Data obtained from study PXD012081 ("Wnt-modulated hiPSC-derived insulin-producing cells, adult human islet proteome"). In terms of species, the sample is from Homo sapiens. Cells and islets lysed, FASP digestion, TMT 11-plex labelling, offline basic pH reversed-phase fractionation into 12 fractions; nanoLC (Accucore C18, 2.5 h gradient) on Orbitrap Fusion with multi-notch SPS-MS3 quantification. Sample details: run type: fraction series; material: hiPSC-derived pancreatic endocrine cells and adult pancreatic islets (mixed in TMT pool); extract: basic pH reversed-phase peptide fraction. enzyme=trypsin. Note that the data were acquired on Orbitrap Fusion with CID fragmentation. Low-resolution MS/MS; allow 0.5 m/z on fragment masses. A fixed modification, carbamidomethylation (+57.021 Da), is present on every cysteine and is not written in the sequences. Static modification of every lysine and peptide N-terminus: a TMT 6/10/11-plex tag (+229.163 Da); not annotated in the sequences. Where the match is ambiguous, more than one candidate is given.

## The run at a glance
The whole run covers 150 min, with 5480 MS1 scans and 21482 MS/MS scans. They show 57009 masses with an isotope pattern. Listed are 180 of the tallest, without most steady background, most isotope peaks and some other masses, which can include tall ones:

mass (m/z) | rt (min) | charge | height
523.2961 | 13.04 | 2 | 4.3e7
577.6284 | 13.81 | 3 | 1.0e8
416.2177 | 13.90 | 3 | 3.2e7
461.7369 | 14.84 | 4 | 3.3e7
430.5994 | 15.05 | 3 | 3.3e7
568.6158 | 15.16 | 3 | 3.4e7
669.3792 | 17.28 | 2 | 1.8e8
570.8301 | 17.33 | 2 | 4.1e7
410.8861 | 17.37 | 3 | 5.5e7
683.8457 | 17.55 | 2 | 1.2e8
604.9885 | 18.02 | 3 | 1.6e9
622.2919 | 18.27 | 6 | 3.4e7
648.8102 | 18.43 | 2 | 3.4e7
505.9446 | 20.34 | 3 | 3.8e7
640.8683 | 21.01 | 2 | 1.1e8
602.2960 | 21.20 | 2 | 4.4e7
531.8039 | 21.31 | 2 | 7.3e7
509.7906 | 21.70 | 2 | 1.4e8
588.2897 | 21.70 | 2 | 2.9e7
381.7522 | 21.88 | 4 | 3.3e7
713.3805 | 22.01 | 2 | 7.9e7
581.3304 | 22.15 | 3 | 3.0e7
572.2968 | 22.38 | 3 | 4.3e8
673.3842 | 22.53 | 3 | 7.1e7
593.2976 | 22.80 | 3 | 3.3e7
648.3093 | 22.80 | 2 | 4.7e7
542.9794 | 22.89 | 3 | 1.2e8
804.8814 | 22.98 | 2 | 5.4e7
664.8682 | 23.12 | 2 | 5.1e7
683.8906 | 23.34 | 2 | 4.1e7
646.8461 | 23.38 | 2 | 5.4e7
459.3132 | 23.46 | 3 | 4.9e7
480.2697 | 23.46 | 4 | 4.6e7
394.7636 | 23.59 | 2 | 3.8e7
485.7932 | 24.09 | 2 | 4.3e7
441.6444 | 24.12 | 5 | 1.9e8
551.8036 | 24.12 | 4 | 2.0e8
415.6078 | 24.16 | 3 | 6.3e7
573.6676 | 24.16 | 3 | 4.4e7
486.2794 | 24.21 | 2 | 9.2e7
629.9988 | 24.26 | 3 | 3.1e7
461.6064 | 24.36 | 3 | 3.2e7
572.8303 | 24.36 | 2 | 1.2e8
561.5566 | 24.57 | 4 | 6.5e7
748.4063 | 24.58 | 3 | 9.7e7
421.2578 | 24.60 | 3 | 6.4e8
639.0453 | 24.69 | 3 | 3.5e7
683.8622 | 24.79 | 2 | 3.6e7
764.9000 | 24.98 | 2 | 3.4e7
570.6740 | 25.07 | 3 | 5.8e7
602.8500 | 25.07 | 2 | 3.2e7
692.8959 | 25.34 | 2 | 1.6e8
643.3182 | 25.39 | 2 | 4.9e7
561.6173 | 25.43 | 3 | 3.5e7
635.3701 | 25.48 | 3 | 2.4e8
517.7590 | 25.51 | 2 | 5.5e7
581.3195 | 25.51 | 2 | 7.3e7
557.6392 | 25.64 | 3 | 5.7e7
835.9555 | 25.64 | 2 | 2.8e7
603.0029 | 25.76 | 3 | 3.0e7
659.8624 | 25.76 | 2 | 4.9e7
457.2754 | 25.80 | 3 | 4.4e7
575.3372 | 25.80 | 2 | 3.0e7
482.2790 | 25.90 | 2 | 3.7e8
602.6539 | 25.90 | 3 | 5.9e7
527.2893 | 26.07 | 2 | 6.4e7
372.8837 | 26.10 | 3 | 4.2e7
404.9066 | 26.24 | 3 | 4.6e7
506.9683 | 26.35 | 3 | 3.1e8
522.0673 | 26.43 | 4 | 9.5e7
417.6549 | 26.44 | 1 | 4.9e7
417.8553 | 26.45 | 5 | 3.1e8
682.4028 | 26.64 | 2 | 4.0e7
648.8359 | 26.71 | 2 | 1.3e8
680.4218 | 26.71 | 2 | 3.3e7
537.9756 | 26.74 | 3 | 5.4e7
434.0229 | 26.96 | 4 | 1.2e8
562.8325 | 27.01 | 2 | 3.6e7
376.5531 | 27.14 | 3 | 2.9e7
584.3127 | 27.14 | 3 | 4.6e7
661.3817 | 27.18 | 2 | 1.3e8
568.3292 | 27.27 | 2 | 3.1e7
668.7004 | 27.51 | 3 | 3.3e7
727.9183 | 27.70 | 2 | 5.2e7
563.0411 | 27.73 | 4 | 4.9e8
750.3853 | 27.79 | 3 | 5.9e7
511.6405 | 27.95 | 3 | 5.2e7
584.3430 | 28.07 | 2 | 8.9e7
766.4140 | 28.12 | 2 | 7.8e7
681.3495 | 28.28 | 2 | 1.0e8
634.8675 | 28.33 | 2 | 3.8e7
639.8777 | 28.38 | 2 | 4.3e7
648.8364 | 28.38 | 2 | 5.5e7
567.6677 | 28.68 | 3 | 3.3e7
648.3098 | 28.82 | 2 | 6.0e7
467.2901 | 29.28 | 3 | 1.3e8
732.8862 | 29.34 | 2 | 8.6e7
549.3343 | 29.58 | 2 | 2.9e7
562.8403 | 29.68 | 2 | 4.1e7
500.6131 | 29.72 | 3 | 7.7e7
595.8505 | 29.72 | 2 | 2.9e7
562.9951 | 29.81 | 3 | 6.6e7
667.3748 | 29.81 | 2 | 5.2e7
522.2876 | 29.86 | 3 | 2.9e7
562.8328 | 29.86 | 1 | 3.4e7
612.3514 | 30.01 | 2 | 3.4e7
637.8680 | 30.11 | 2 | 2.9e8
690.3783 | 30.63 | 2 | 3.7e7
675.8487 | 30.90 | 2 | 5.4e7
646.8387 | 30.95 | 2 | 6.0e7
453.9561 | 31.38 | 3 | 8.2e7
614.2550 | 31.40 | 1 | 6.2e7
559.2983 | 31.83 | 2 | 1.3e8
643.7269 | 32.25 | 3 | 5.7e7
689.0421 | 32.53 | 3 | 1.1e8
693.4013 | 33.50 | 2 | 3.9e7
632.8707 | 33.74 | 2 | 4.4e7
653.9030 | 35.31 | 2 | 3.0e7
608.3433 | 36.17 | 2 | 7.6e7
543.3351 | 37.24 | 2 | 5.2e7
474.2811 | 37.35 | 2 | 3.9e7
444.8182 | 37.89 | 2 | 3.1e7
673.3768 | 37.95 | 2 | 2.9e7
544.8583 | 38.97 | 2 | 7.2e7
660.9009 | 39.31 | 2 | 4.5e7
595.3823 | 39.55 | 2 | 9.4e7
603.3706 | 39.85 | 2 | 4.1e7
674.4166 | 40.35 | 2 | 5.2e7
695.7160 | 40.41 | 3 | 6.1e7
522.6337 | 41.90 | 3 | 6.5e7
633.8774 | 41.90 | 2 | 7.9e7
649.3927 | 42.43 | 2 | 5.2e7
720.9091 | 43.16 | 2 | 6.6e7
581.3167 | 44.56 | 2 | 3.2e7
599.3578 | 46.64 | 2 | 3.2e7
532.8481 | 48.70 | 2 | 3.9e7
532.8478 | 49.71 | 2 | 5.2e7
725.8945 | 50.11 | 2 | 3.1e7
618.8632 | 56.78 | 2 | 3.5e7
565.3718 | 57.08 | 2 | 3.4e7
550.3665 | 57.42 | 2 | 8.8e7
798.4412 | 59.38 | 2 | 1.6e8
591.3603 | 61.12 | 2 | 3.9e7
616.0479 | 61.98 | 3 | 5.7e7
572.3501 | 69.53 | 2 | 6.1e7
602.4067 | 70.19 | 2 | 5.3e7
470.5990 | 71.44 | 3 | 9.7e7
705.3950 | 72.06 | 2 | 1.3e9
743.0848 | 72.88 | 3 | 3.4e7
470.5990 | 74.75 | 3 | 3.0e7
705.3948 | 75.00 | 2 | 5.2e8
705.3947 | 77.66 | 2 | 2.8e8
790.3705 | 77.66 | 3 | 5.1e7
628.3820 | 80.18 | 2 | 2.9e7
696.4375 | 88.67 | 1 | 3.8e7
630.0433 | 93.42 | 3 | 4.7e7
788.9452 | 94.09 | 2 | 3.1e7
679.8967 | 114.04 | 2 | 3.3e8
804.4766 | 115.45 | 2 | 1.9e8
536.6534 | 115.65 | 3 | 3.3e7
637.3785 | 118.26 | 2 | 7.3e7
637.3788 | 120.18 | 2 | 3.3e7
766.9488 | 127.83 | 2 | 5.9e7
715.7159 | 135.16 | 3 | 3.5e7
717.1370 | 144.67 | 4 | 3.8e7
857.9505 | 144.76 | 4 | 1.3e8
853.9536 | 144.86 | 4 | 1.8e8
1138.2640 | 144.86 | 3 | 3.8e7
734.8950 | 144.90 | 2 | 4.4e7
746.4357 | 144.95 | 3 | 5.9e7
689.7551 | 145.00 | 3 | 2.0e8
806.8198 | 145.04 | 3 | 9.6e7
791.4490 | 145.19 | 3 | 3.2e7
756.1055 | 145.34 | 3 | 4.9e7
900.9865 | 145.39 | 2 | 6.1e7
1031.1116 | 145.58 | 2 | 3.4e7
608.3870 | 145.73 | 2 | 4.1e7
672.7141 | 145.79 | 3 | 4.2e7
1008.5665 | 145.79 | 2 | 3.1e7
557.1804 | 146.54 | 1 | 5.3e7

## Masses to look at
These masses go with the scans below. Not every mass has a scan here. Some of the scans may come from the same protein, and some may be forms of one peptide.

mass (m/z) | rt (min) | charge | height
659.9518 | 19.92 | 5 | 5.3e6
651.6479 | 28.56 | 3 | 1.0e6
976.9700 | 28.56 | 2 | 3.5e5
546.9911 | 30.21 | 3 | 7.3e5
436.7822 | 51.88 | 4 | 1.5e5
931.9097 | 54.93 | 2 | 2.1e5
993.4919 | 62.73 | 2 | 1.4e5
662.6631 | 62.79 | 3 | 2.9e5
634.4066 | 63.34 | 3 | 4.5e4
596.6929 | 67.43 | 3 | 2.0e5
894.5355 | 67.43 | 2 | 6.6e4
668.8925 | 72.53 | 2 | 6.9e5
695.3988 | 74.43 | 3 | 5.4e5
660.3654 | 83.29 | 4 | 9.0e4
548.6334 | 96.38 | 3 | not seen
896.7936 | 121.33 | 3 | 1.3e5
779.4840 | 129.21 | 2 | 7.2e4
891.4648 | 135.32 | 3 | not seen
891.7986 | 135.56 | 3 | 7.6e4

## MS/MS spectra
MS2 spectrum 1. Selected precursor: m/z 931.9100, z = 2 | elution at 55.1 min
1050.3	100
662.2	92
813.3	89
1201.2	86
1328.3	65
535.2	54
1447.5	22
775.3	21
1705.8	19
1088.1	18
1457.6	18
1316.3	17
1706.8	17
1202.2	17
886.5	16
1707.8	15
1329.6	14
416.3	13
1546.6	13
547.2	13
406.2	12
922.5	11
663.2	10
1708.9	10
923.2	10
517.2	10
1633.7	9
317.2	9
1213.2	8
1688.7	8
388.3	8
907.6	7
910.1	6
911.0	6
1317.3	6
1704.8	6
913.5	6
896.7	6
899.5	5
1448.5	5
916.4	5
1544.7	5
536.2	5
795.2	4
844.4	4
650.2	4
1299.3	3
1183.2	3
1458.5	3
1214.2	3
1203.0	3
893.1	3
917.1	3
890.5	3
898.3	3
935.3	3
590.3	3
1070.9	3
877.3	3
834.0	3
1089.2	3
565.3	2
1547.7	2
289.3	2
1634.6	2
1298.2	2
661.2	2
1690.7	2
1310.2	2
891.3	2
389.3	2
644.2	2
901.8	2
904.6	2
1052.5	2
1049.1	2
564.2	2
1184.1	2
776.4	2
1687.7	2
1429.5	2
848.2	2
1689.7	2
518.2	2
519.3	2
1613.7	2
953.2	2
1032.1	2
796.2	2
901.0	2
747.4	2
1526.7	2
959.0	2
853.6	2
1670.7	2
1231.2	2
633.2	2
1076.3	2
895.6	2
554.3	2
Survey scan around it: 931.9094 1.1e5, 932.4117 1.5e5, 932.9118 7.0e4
Assigned peaks: 317.2 b1; 406.2 y4; 416.3 b2; 517.2 y5-H2O; 535.2 y5; 536.2 y5 isotope; 547.2 b3; 644.2 b4-H2O; 650.2 y6; 662.2 b4; 663.2 b4 isotope; 775.3 b5; 776.4 b5 isotope; 795.2 y7-H2O; 813.3 y7; 922.5 parent-H2O++; 935.3 b6; 1050.3 b7; 1088.1 y9; 1089.2 y9 isotope; 1201.2 y10; 1202.2 y10 isotope; 1213.2 b8; 1214.2 b8 isotope; 1298.2 y11-H2O; 1299.3 y11-NH3; 1316.3 y11; 1317.3 y11 isotope; 1328.3 b9; 1447.5 y12; 1448.5 y12 isotope; 1457.6 b10; 1458.5 b10 isotope; 1544.7 b11; 1546.6 y13; 1547.7 y13 isotope; 1688.7 b13; 1689.7 b13 isotope
Suggested sequence: SVMDICDYDESSGR - 99%
Protein: Dipeptidyl peptidase 4 (DPP4, P27487)

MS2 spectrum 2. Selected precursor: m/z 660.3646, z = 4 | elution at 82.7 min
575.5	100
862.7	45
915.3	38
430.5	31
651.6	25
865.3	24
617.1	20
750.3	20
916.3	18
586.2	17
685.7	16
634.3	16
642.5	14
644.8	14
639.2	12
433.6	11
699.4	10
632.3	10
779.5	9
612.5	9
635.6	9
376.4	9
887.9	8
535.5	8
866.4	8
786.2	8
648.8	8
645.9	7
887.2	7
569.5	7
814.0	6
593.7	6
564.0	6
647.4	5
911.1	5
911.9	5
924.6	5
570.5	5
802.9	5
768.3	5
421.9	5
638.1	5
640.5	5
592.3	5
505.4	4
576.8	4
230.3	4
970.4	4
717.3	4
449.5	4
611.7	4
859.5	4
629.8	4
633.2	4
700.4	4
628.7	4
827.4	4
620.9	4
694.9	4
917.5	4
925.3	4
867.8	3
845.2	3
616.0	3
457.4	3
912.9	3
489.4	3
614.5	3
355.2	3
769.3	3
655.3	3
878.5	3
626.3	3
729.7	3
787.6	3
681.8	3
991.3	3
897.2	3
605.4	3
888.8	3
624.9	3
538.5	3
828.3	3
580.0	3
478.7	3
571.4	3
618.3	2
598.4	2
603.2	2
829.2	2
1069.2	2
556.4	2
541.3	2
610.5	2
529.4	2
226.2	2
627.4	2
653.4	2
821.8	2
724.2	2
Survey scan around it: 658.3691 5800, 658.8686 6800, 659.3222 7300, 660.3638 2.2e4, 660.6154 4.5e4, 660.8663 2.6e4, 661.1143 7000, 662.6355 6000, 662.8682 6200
Assigned peaks: 575.5 y13+++; 635.6 b9++; 655.3 y6; 685.7 y10++; 699.4 b4; 700.4 b4 isotope; 750.3 y7-H2O or y11++; 862.7 y13++; 865.3 y8; 866.4 y8 isotope; 887.9 b11++; 915.3 b6; 916.3 b6 isotope
Suggested sequence: INLESEPQEFKPIGTAHNR - 99%
Protein: Isoform 2 of PDZ and LIM domain protein 3 (PDLIM3, Q53GG5-2) (or a close relative)

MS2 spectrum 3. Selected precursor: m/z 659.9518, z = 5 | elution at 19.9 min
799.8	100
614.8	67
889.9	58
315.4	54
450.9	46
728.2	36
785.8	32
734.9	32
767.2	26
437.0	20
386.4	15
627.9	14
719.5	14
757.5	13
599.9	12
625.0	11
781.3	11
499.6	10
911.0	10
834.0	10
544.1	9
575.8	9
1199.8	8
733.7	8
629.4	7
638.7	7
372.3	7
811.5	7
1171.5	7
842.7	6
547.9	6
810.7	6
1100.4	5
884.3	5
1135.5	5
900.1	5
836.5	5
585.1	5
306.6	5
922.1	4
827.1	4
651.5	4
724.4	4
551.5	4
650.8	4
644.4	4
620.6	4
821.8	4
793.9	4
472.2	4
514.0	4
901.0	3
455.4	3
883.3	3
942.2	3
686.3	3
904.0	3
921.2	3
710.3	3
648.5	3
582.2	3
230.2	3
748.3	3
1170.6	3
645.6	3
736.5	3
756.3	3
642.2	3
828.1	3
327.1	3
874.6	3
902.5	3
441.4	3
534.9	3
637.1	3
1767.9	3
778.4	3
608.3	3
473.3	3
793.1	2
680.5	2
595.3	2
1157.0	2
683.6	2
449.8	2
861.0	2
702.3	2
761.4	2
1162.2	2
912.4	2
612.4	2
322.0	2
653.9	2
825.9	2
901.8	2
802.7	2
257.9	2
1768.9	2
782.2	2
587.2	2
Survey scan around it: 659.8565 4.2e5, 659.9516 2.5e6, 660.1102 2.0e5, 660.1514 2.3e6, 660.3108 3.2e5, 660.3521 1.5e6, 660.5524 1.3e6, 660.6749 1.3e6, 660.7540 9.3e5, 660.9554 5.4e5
Assigned peaks: 315.4 y3++; 386.4 b4++; 450.9 b5++; 499.6 b6++; 612.4 y3-NH3; 614.8 b14+++; 625.0 b9++; 629.4 y3; 728.2 y13++; 734.9 y20+++; 757.5 b19+++; 767.2 y21+++; 781.3 b20+++; 785.8 y14++; 799.8 y22+++; 834.0 y15++; 889.9 b24+++; 1199.8 b21++
Suggested sequence: QRQEEPPPGPQRPDQSAAAAGPGDPKR - 99%
Protein: Telomerase RNA component interacting RNase (TRIR, Q9BQ61)

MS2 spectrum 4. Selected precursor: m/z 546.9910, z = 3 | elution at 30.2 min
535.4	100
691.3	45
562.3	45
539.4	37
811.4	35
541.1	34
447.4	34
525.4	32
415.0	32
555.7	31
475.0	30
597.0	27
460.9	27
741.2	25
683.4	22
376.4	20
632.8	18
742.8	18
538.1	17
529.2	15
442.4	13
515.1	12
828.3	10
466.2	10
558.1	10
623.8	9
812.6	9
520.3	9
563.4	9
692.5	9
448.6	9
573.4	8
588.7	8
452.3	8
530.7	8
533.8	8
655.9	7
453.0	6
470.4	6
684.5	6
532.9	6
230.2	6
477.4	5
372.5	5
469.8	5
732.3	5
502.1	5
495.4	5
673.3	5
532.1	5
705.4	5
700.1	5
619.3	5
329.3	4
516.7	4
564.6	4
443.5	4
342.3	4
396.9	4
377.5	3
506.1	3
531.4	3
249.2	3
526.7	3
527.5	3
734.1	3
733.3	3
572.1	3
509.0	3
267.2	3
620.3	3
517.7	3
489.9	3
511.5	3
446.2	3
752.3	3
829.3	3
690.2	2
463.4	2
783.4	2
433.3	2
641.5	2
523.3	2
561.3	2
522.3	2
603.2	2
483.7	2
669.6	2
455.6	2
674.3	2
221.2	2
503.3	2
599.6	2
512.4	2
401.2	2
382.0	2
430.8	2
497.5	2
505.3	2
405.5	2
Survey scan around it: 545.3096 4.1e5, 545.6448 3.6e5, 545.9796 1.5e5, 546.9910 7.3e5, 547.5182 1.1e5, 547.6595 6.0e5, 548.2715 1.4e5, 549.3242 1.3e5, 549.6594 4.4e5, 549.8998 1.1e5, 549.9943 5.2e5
Assigned peaks: 329.3 b1; 376.4 y1; 377.5 y1 isotope; 415.0 y5++; 442.4 b2; 443.5 b2 isotope; 447.4 y2; 475.0 b6++; 539.4 b7++; 541.1 parent-H2O+++; 562.3 y3; 563.4 y3 isotope; 597.0 b8++; 632.8 b9++; 683.4 b4; 684.5 b4 isotope; 691.3 y4; 692.5 y4 isotope; 811.4 b5; 812.6 b5 isotope; 828.3 y5; 829.3 y5 isotope
Suggested sequence: VLIQQHEDAK - 99%
Protein: Protein Shroom2 (SHROOM2, Q13796)

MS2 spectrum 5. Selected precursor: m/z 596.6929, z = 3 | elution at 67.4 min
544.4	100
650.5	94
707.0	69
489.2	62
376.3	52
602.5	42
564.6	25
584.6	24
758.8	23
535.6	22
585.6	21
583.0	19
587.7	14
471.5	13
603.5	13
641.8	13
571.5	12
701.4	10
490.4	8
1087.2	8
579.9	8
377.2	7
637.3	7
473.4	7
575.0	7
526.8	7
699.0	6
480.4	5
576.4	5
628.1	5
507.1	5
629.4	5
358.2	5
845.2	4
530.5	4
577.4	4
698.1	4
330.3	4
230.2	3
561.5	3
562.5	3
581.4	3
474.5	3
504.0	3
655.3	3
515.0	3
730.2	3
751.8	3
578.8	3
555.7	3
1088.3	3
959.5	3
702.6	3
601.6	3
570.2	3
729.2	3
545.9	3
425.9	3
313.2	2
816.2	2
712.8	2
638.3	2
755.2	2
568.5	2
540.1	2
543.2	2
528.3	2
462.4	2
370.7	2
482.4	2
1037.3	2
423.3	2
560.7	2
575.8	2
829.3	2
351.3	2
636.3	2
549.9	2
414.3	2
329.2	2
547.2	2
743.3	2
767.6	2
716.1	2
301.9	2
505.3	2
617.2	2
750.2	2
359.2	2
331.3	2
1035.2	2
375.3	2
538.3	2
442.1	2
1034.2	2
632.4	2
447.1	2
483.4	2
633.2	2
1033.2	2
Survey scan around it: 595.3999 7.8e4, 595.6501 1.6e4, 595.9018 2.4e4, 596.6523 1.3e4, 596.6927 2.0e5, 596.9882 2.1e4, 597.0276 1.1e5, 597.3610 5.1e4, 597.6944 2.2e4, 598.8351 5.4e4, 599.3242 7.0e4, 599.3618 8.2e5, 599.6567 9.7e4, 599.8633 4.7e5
Assigned peaks: 330.3 a1; 376.3 y1; 377.2 y1 isotope; 471.5 b2 or b7-H2O++; 489.2 y2; 490.4 y2 isotope; 528.3 b3; 535.6 b8-H2O++; 544.4 b8++; 571.5 y8-H2O++; 602.5 y3; 603.5 y3 isotope; 629.4 b4; 641.8 b10-H2O++ or b10-NH3++; 650.5 b10++; 701.4 y4; 702.6 y4 isotope; 707.0 b11++; 959.5 b7
Suggested sequence: QLGTESNQVLIK - 99%
Protein: F-box/WD repeat-containing protein 9 (FBXW9, Q5XUX1)

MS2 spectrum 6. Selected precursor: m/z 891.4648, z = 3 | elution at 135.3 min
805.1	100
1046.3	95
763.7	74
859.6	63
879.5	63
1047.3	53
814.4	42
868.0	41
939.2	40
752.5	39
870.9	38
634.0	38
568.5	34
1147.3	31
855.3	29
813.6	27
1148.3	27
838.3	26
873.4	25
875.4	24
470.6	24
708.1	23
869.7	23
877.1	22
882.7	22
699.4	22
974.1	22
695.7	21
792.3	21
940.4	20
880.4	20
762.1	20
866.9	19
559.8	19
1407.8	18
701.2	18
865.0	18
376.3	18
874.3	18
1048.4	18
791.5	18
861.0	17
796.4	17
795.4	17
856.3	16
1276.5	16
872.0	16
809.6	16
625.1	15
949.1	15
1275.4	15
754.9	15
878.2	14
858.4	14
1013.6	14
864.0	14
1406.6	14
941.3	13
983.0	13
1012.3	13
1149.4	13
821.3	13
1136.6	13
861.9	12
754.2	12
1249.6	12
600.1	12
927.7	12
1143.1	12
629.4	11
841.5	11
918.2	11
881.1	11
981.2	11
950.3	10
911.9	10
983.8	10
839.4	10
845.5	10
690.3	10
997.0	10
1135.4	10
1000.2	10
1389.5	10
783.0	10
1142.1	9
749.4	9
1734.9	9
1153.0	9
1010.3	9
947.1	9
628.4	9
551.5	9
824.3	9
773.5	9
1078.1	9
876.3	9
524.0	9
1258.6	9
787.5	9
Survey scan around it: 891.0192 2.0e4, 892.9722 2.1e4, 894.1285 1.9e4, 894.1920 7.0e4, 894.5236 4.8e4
Assigned peaks: 568.5 b8++; 634.0 b9++; 699.4 b10++; 701.2 b4; 708.1 y6; 763.7 b11++; 814.4 b12++; 821.3 y7; 838.3 b5; 839.4 b5 isotope; 939.2 b6; 940.4 b6 isotope; 949.1 y8; 950.3 y8 isotope; 983.0 b15++; 1046.3 y9; 1047.3 y9 isotope; 1135.4 b8; 1147.3 y10; 1148.3 y10 isotope; 1249.6 b20++; 1275.4 y11; 1406.6 y12
Suggested sequence: EQTLHTPVMMQTPQLTSTIMR - 99%
Protein: Cohesin subunit SA-2 (STAG2, Q8N3U4)

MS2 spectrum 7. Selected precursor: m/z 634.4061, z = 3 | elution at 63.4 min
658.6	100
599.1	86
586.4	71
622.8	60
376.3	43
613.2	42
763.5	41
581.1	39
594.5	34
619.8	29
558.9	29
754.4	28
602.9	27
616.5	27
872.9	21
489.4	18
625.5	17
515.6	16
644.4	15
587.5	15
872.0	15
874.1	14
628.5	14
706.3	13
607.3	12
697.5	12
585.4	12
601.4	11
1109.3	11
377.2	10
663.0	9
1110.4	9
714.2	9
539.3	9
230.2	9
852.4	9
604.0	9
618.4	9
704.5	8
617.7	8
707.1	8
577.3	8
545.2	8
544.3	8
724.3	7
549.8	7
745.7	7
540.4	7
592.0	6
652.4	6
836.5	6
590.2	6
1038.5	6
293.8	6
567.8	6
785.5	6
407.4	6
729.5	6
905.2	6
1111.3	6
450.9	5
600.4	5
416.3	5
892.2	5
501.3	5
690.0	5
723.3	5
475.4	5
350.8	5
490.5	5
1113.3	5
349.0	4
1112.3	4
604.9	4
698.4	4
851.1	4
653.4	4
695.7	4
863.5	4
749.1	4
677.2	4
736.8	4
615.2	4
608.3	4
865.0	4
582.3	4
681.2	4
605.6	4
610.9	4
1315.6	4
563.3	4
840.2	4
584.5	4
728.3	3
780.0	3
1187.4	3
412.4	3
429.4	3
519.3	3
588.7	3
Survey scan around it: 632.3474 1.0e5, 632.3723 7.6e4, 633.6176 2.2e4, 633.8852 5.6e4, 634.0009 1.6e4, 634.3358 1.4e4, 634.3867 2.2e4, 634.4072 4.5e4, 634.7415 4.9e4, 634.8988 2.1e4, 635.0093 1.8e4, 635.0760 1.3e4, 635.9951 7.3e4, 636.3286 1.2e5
Assigned peaks: 350.8 b2++; 376.3 y1; 377.2 y1 isotope; 407.4 b3++; 450.9 b4++; 489.4 y2; 490.5 y2 isotope; 515.6 b5++; 558.9 b6++; 586.4 y3; 594.5 b7++; 601.4 y9++; 628.5 parent-H2O+++; 658.6 b8++; 697.5 y4-NH3; 698.4 y4-NH3 isotope; 763.5 b10++; 785.5 y5
Suggested sequence: KLLSESAQPLK - 99%
Protein: Thioredoxin-related transmembrane protein 1 (TMX1, Q9H3N1)

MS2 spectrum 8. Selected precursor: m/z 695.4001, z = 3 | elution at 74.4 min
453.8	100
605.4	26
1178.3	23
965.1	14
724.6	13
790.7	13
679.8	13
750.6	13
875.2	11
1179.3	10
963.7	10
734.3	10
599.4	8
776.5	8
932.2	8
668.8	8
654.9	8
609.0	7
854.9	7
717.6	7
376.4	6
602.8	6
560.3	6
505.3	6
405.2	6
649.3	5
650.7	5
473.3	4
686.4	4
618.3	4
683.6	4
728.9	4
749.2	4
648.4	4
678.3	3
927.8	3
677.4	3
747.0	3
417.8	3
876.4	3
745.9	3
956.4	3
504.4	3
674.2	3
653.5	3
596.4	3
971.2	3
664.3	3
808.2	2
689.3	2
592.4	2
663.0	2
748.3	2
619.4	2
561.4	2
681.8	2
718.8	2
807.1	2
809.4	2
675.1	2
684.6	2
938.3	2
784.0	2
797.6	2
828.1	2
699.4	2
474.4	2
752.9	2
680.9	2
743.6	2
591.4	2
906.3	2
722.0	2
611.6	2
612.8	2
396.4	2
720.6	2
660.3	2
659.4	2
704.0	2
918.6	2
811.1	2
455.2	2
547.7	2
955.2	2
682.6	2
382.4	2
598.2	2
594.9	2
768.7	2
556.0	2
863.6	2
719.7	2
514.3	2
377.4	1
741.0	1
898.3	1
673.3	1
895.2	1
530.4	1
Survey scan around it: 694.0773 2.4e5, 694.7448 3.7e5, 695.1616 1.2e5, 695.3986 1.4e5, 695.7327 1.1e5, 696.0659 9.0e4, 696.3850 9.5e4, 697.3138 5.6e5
Assigned peaks: 376.4 y1; 377.4 y1 isotope; 453.8 b4++; 505.3 y2; 605.4 b7++; 618.3 y3; 654.9 b8++; 734.3 b10++; 776.5 y5; 790.7 b11++
Suggested sequence: GKFN[Deamidated]TSDVSAIEK - 98%
Protein: Hexokinase-1 (HK1, P19367)

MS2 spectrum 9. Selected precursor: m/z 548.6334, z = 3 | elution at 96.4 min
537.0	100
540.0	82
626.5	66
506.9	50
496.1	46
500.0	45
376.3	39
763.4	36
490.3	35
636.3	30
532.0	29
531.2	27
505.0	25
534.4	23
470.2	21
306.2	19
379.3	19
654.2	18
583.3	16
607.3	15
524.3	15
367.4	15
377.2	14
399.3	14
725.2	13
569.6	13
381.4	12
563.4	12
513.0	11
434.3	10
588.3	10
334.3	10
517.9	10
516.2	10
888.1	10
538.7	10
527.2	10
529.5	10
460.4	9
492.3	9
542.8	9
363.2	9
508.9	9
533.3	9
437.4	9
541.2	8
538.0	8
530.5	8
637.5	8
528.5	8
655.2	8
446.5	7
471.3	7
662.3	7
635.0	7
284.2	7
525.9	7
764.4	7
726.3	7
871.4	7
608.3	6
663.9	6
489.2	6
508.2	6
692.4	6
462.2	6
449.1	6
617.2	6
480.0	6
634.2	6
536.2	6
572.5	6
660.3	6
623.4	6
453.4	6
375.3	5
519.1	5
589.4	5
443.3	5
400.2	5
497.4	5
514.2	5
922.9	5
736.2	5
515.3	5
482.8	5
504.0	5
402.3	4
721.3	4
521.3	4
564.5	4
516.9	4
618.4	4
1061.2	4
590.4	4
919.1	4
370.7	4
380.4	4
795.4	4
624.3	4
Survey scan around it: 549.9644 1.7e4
Assigned peaks: 363.2 y7++; 399.3 y3; 400.2 y3 isotope; 460.4 b6++ or b2-H2O; 470.2 y4; 471.3 y4 isotope; 496.1 b7++; 505.0 y9++; 531.2 b8++ or y10-H2O++; 537.0 a3; 540.0 y10++; 542.8 parent-H2O+++; 583.3 y5; 636.3 b4; 637.5 b4 isotope; 654.2 y6; 655.2 y6 isotope; 725.2 y7; 726.3 y7 isotope
Suggested sequence: TFSAPWAALAHSR - 99%
Protein: Transmembrane and coiled-coil domain-containing protein 4 (TMCO4, Q5TGY1)

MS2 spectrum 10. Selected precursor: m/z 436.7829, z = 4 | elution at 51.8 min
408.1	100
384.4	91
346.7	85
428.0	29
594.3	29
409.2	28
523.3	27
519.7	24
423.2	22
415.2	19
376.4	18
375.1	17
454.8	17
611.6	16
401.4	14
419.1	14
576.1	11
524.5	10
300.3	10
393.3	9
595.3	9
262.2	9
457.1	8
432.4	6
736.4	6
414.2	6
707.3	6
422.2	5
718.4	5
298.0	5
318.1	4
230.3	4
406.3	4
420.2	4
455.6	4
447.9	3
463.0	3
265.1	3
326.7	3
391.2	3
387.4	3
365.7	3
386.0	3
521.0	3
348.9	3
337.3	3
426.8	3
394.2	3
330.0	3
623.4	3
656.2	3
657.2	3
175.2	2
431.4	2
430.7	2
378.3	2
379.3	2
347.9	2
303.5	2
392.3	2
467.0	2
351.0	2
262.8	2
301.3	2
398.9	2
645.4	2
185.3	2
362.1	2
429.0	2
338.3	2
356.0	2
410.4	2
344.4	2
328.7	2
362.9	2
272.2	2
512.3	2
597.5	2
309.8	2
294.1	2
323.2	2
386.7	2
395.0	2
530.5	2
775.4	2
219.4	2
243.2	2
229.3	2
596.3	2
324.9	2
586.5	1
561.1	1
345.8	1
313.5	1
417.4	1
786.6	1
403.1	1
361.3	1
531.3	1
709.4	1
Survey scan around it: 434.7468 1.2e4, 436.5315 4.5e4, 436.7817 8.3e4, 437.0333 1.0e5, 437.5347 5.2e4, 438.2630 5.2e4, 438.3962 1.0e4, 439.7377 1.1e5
Assigned peaks: 262.2 y2++; 346.7 b5+++; 376.4 y1; 384.4 b6+++; 408.1 b7+++; 414.2 b2; 419.1 y5++; 454.8 b4++; 519.7 b5++; 523.3 y2; 524.5 y2 isotope; 576.1 b6++; 594.3 y3; 595.3 y3 isotope; 611.6 b7++; 707.3 y4
Suggested sequence: ALKHELAFK - 99%
Protein: Protein RUFY3 (RUFY3, Q7L099)

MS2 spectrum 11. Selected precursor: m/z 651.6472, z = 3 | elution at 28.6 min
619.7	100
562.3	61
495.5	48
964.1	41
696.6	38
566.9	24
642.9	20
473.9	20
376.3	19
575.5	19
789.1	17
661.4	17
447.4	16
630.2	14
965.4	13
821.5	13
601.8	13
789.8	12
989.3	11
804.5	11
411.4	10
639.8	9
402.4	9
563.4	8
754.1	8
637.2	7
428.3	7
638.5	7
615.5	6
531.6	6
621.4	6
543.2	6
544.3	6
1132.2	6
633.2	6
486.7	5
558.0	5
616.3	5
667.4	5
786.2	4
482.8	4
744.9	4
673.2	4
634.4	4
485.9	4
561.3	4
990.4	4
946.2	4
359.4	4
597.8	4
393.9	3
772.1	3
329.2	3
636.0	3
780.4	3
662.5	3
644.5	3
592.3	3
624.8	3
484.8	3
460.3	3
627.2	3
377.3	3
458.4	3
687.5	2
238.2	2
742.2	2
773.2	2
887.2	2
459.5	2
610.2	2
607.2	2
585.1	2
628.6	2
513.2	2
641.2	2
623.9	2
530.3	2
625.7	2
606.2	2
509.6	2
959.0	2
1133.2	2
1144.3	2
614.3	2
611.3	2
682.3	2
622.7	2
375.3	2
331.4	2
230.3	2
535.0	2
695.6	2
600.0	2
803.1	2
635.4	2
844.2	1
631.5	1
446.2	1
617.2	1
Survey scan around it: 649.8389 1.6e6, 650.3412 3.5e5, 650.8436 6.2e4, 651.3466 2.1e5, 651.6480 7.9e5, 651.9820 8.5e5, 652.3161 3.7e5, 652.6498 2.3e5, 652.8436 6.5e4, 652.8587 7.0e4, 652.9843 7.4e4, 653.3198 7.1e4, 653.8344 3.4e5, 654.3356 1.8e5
Assigned peaks: 376.3 y1; 377.3 y1 isotope; 411.4 y5++; 447.4 y2; 460.3 b2; 473.9 b6-H2O++; 495.5 y7++; 562.3 y3; 563.4 y3 isotope; 575.5 y8++; 592.3 a3; 661.4 y4; 662.5 y4 isotope; 667.4 y10++; 696.6 b10++; 789.1 y12-H2O++ or b12++; 804.5 b5 or y5-NH3; 821.5 y5
Suggested sequence: ETCPSCPACVDAK - 99%
Protein: Rho GTPase-activating protein 35 (ARHGAP35, Q9NRY4)

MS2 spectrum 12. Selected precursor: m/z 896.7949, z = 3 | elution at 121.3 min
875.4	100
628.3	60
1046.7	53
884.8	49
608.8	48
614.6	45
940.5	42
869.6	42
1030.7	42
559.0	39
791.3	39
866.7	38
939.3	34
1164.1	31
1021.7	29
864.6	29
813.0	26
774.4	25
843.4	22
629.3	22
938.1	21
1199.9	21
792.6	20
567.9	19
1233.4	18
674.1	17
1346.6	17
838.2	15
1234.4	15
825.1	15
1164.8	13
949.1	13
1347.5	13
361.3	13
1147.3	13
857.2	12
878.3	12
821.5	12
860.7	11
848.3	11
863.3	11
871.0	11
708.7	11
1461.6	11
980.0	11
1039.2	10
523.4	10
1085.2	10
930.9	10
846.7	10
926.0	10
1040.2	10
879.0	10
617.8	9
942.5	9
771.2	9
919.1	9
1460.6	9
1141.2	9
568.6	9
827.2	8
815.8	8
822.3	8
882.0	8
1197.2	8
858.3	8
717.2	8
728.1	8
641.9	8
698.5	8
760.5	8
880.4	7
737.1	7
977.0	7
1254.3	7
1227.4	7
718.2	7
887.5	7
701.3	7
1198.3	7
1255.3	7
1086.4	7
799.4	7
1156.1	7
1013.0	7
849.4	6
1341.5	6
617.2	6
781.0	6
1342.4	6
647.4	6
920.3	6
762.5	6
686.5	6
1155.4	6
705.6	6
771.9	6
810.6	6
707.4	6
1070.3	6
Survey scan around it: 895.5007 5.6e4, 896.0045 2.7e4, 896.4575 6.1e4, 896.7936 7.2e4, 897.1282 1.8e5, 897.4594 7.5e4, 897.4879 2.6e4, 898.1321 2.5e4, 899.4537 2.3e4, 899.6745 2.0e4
Compared with scan 6, this peptide measures about 15.99 Da heavier. Recurring here: that scan's b4, b6, y7 and y9. Moved by the same mass, divided by the ion's charge: that scan's b9++ to 641.9, b10++ to 707.4.
Assigned peaks: 641.9 b9++; 698.5 b10-H2O++; 701.3 b4; 707.4 b10++; 762.5 b11-H2O++; 813.0 b12-H2O++; 821.5 y7; 827.2 y14++; 875.4 y15++; 939.3 b6; 1046.7 y9; 1085.2 b17++
Suggested sequence: EQTLHTPVM[Oxidation]MQTPQLTSTIMR - 80%; or EQTLHTPVMM[Oxidation]QTPQLTSTIMR - 15%
Protein: Cohesin subunit SA-2 (STAG2, Q8N3U4)

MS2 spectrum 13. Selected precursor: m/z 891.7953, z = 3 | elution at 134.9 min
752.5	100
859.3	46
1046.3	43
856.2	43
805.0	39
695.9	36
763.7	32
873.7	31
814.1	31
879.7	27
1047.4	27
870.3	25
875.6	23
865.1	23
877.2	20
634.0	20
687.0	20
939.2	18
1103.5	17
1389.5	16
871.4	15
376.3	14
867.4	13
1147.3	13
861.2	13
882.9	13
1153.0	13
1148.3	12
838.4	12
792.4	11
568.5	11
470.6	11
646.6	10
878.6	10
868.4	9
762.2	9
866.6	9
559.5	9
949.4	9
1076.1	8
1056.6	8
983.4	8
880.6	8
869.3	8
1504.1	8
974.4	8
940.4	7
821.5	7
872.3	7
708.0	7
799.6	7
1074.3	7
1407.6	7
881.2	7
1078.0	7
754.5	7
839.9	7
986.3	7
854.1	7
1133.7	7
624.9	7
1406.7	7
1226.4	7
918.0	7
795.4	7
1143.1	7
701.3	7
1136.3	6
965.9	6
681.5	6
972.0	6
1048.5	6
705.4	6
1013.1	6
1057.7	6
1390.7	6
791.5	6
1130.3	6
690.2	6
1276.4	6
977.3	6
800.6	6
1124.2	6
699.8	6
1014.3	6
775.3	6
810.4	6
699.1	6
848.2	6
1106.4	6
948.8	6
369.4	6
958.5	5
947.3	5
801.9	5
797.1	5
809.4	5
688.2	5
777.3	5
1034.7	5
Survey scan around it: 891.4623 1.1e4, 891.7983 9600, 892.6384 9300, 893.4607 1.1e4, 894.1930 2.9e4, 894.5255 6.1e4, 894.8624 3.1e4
Assigned peaks: 470.6 b6++; 568.5 b8++; 634.0 b9++; 695.9 y18+++; 701.3 b4; 763.7 b11++; 814.1 b12++; 838.4 b5; 867.4 y15++; 939.2 b6; 940.4 b6 isotope; 949.4 y8; 983.4 b15++; 986.3 y17++; 1046.3 y9; 1047.4 y9 isotope; 1147.3 y10; 1148.3 y10 isotope; 1389.5 y12-NH3; 1390.7 y12-NH3 isotope; 1406.7 y12; 1407.6 y12 isotope
Suggested sequence: EQTLHTPVMMQTPQLTSTIMR isolated at M+1 - 85%; or other - 15%
Protein: Cohesin subunit SA-2 (STAG2, Q8N3U4)

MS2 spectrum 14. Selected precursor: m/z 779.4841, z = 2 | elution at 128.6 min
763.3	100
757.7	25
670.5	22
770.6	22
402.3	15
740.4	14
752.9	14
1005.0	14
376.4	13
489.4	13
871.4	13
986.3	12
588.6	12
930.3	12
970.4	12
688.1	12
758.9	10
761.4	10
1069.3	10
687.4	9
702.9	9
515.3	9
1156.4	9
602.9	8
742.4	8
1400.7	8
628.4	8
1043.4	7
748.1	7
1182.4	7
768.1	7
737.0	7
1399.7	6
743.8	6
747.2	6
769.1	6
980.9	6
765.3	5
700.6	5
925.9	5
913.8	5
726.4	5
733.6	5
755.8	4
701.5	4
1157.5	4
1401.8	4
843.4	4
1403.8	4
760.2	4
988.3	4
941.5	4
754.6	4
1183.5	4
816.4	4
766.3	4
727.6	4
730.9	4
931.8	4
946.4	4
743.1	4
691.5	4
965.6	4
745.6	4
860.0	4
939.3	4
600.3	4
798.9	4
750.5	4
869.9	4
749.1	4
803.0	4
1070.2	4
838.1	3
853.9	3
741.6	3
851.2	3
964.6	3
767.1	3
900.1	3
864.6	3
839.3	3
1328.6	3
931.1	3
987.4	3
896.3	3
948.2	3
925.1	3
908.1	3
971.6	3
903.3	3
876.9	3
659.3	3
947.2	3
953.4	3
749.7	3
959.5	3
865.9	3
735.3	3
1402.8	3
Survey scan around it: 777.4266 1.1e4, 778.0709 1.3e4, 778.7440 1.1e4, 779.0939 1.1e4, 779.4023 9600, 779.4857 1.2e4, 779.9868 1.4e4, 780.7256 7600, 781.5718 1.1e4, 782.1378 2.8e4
Assigned peaks: 376.4 y1; 402.3 b2; 489.4 y2; 515.3 b3; 588.6 y3; 600.3 a4; 628.4 b4; 687.4 y4; 742.4 b5; 770.6 parent-H2O++; 816.4 y5; 871.4 b6; 930.3 y6; 953.4 b7-NH3; 970.4 b7; 1156.4 y8; 1157.5 y8 isotope
Suggested sequence: GDIINEVVLK - 99%
Protein: Torsin-3A (TOR3A, Q9H497)

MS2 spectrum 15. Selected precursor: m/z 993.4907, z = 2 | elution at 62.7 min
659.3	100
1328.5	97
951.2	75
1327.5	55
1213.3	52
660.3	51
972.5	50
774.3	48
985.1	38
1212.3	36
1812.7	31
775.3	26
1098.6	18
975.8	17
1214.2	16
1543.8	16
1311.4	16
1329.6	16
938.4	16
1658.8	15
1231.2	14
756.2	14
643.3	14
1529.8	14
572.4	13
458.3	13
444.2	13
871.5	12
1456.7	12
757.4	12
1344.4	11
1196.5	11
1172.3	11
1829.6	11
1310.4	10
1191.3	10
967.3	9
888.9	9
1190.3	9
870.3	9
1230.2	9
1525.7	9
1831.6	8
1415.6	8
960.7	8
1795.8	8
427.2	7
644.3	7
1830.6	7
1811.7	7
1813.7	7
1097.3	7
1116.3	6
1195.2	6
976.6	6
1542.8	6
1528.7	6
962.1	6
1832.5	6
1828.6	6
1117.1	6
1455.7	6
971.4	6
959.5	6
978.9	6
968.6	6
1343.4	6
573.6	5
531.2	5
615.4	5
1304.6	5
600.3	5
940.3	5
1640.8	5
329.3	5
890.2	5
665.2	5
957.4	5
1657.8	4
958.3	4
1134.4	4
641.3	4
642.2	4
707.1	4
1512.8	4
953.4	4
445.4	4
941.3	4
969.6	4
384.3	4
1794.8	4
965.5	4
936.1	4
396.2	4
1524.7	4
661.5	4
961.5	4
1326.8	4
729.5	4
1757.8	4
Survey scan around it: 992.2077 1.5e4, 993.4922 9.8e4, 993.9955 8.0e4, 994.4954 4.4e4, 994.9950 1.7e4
Assigned peaks: 427.2 y4-NH3; 444.2 y4; 445.4 y4 isotope; 458.3 b2; 531.2 y5; 572.4 b3; 573.6 b3 isotope; 615.4 a4; 641.3 y7-H2O; 643.3 b4; 644.3 b4 isotope; 659.3 y7; 660.3 y7 isotope; 756.2 b5 or y8-H2O; 774.3 y8; 775.3 y8 isotope; 870.3 b6; 967.3 b7-NH3; 1230.2 y12; 1327.5 b10; 1343.4 y13; 1455.7 b12; 1524.7 b13-H2O; 1525.7 b13-NH3; 1528.7 y15; 1542.8 b13; 1657.8 y16; 1794.8 b16-NH3; 1811.7 b16
Suggested sequence: VENALNNLDDGASPGDR - 99%
Protein: Protein Shroom2 (SHROOM2, Q13796)

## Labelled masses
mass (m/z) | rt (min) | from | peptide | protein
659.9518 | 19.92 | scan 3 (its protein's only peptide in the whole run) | QRQEEPPPGPQRPDQSAAAAGPGDPKR | TRIR (rests on one peptide)
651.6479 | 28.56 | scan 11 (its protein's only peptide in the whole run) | ETCPSCPACVDAK | ARHGAP35 (rests on one peptide)
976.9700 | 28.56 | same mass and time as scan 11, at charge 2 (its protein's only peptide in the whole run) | ETCPSCPACVDAK | ARHGAP35 (rests on one peptide)
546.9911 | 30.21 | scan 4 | VLIQQHEDAK | SHROOM2
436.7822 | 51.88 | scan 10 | ALKHELAFK | RUFY3
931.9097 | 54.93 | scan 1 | SVMDICDYDESSGR | DPP4
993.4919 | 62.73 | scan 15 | VENALNNLDDGASPGDR | SHROOM2
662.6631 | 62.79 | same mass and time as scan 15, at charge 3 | VENALNNLDDGASPGDR | SHROOM2
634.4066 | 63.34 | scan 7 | KLLSESAQPLK | TMX1
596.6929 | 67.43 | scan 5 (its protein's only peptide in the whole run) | QLGTESNQVLIK | FBXW9 (rests on one peptide)
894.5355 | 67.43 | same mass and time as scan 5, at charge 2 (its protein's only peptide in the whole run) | QLGTESNQVLIK | FBXW9 (rests on one peptide)
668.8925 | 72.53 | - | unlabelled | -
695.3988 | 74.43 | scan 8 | GKFN[Deamidated]TSDVSAIEK | HK1
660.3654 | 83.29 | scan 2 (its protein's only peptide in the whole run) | INLESEPQEFKPIGTAHNR | PDLIM3 (or a close relative) (rests on one peptide)
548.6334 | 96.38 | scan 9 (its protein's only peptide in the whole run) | TFSAPWAALAHSR | TMCO4 (rests on one peptide)
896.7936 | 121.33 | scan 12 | EQTLHTPVM[Oxidation]MQTPQLTSTIMR (site uncertain) | STAG2
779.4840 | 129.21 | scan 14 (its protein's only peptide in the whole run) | GDIINEVVLK | TOR3A (rests on one peptide)
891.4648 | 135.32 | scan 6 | EQTLHTPVMMQTPQLTSTIMR | STAG2
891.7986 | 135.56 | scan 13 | EQTLHTPVMMQTPQLTSTIMR isolated at M+1 | STAG2

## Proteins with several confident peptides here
- Scans 4 and 15: 2 peptides of Protein Shroom2 (SHROOM2, Q13796). These scans cover residues 1512-1528 and 1537-1546 of its 1616 residues.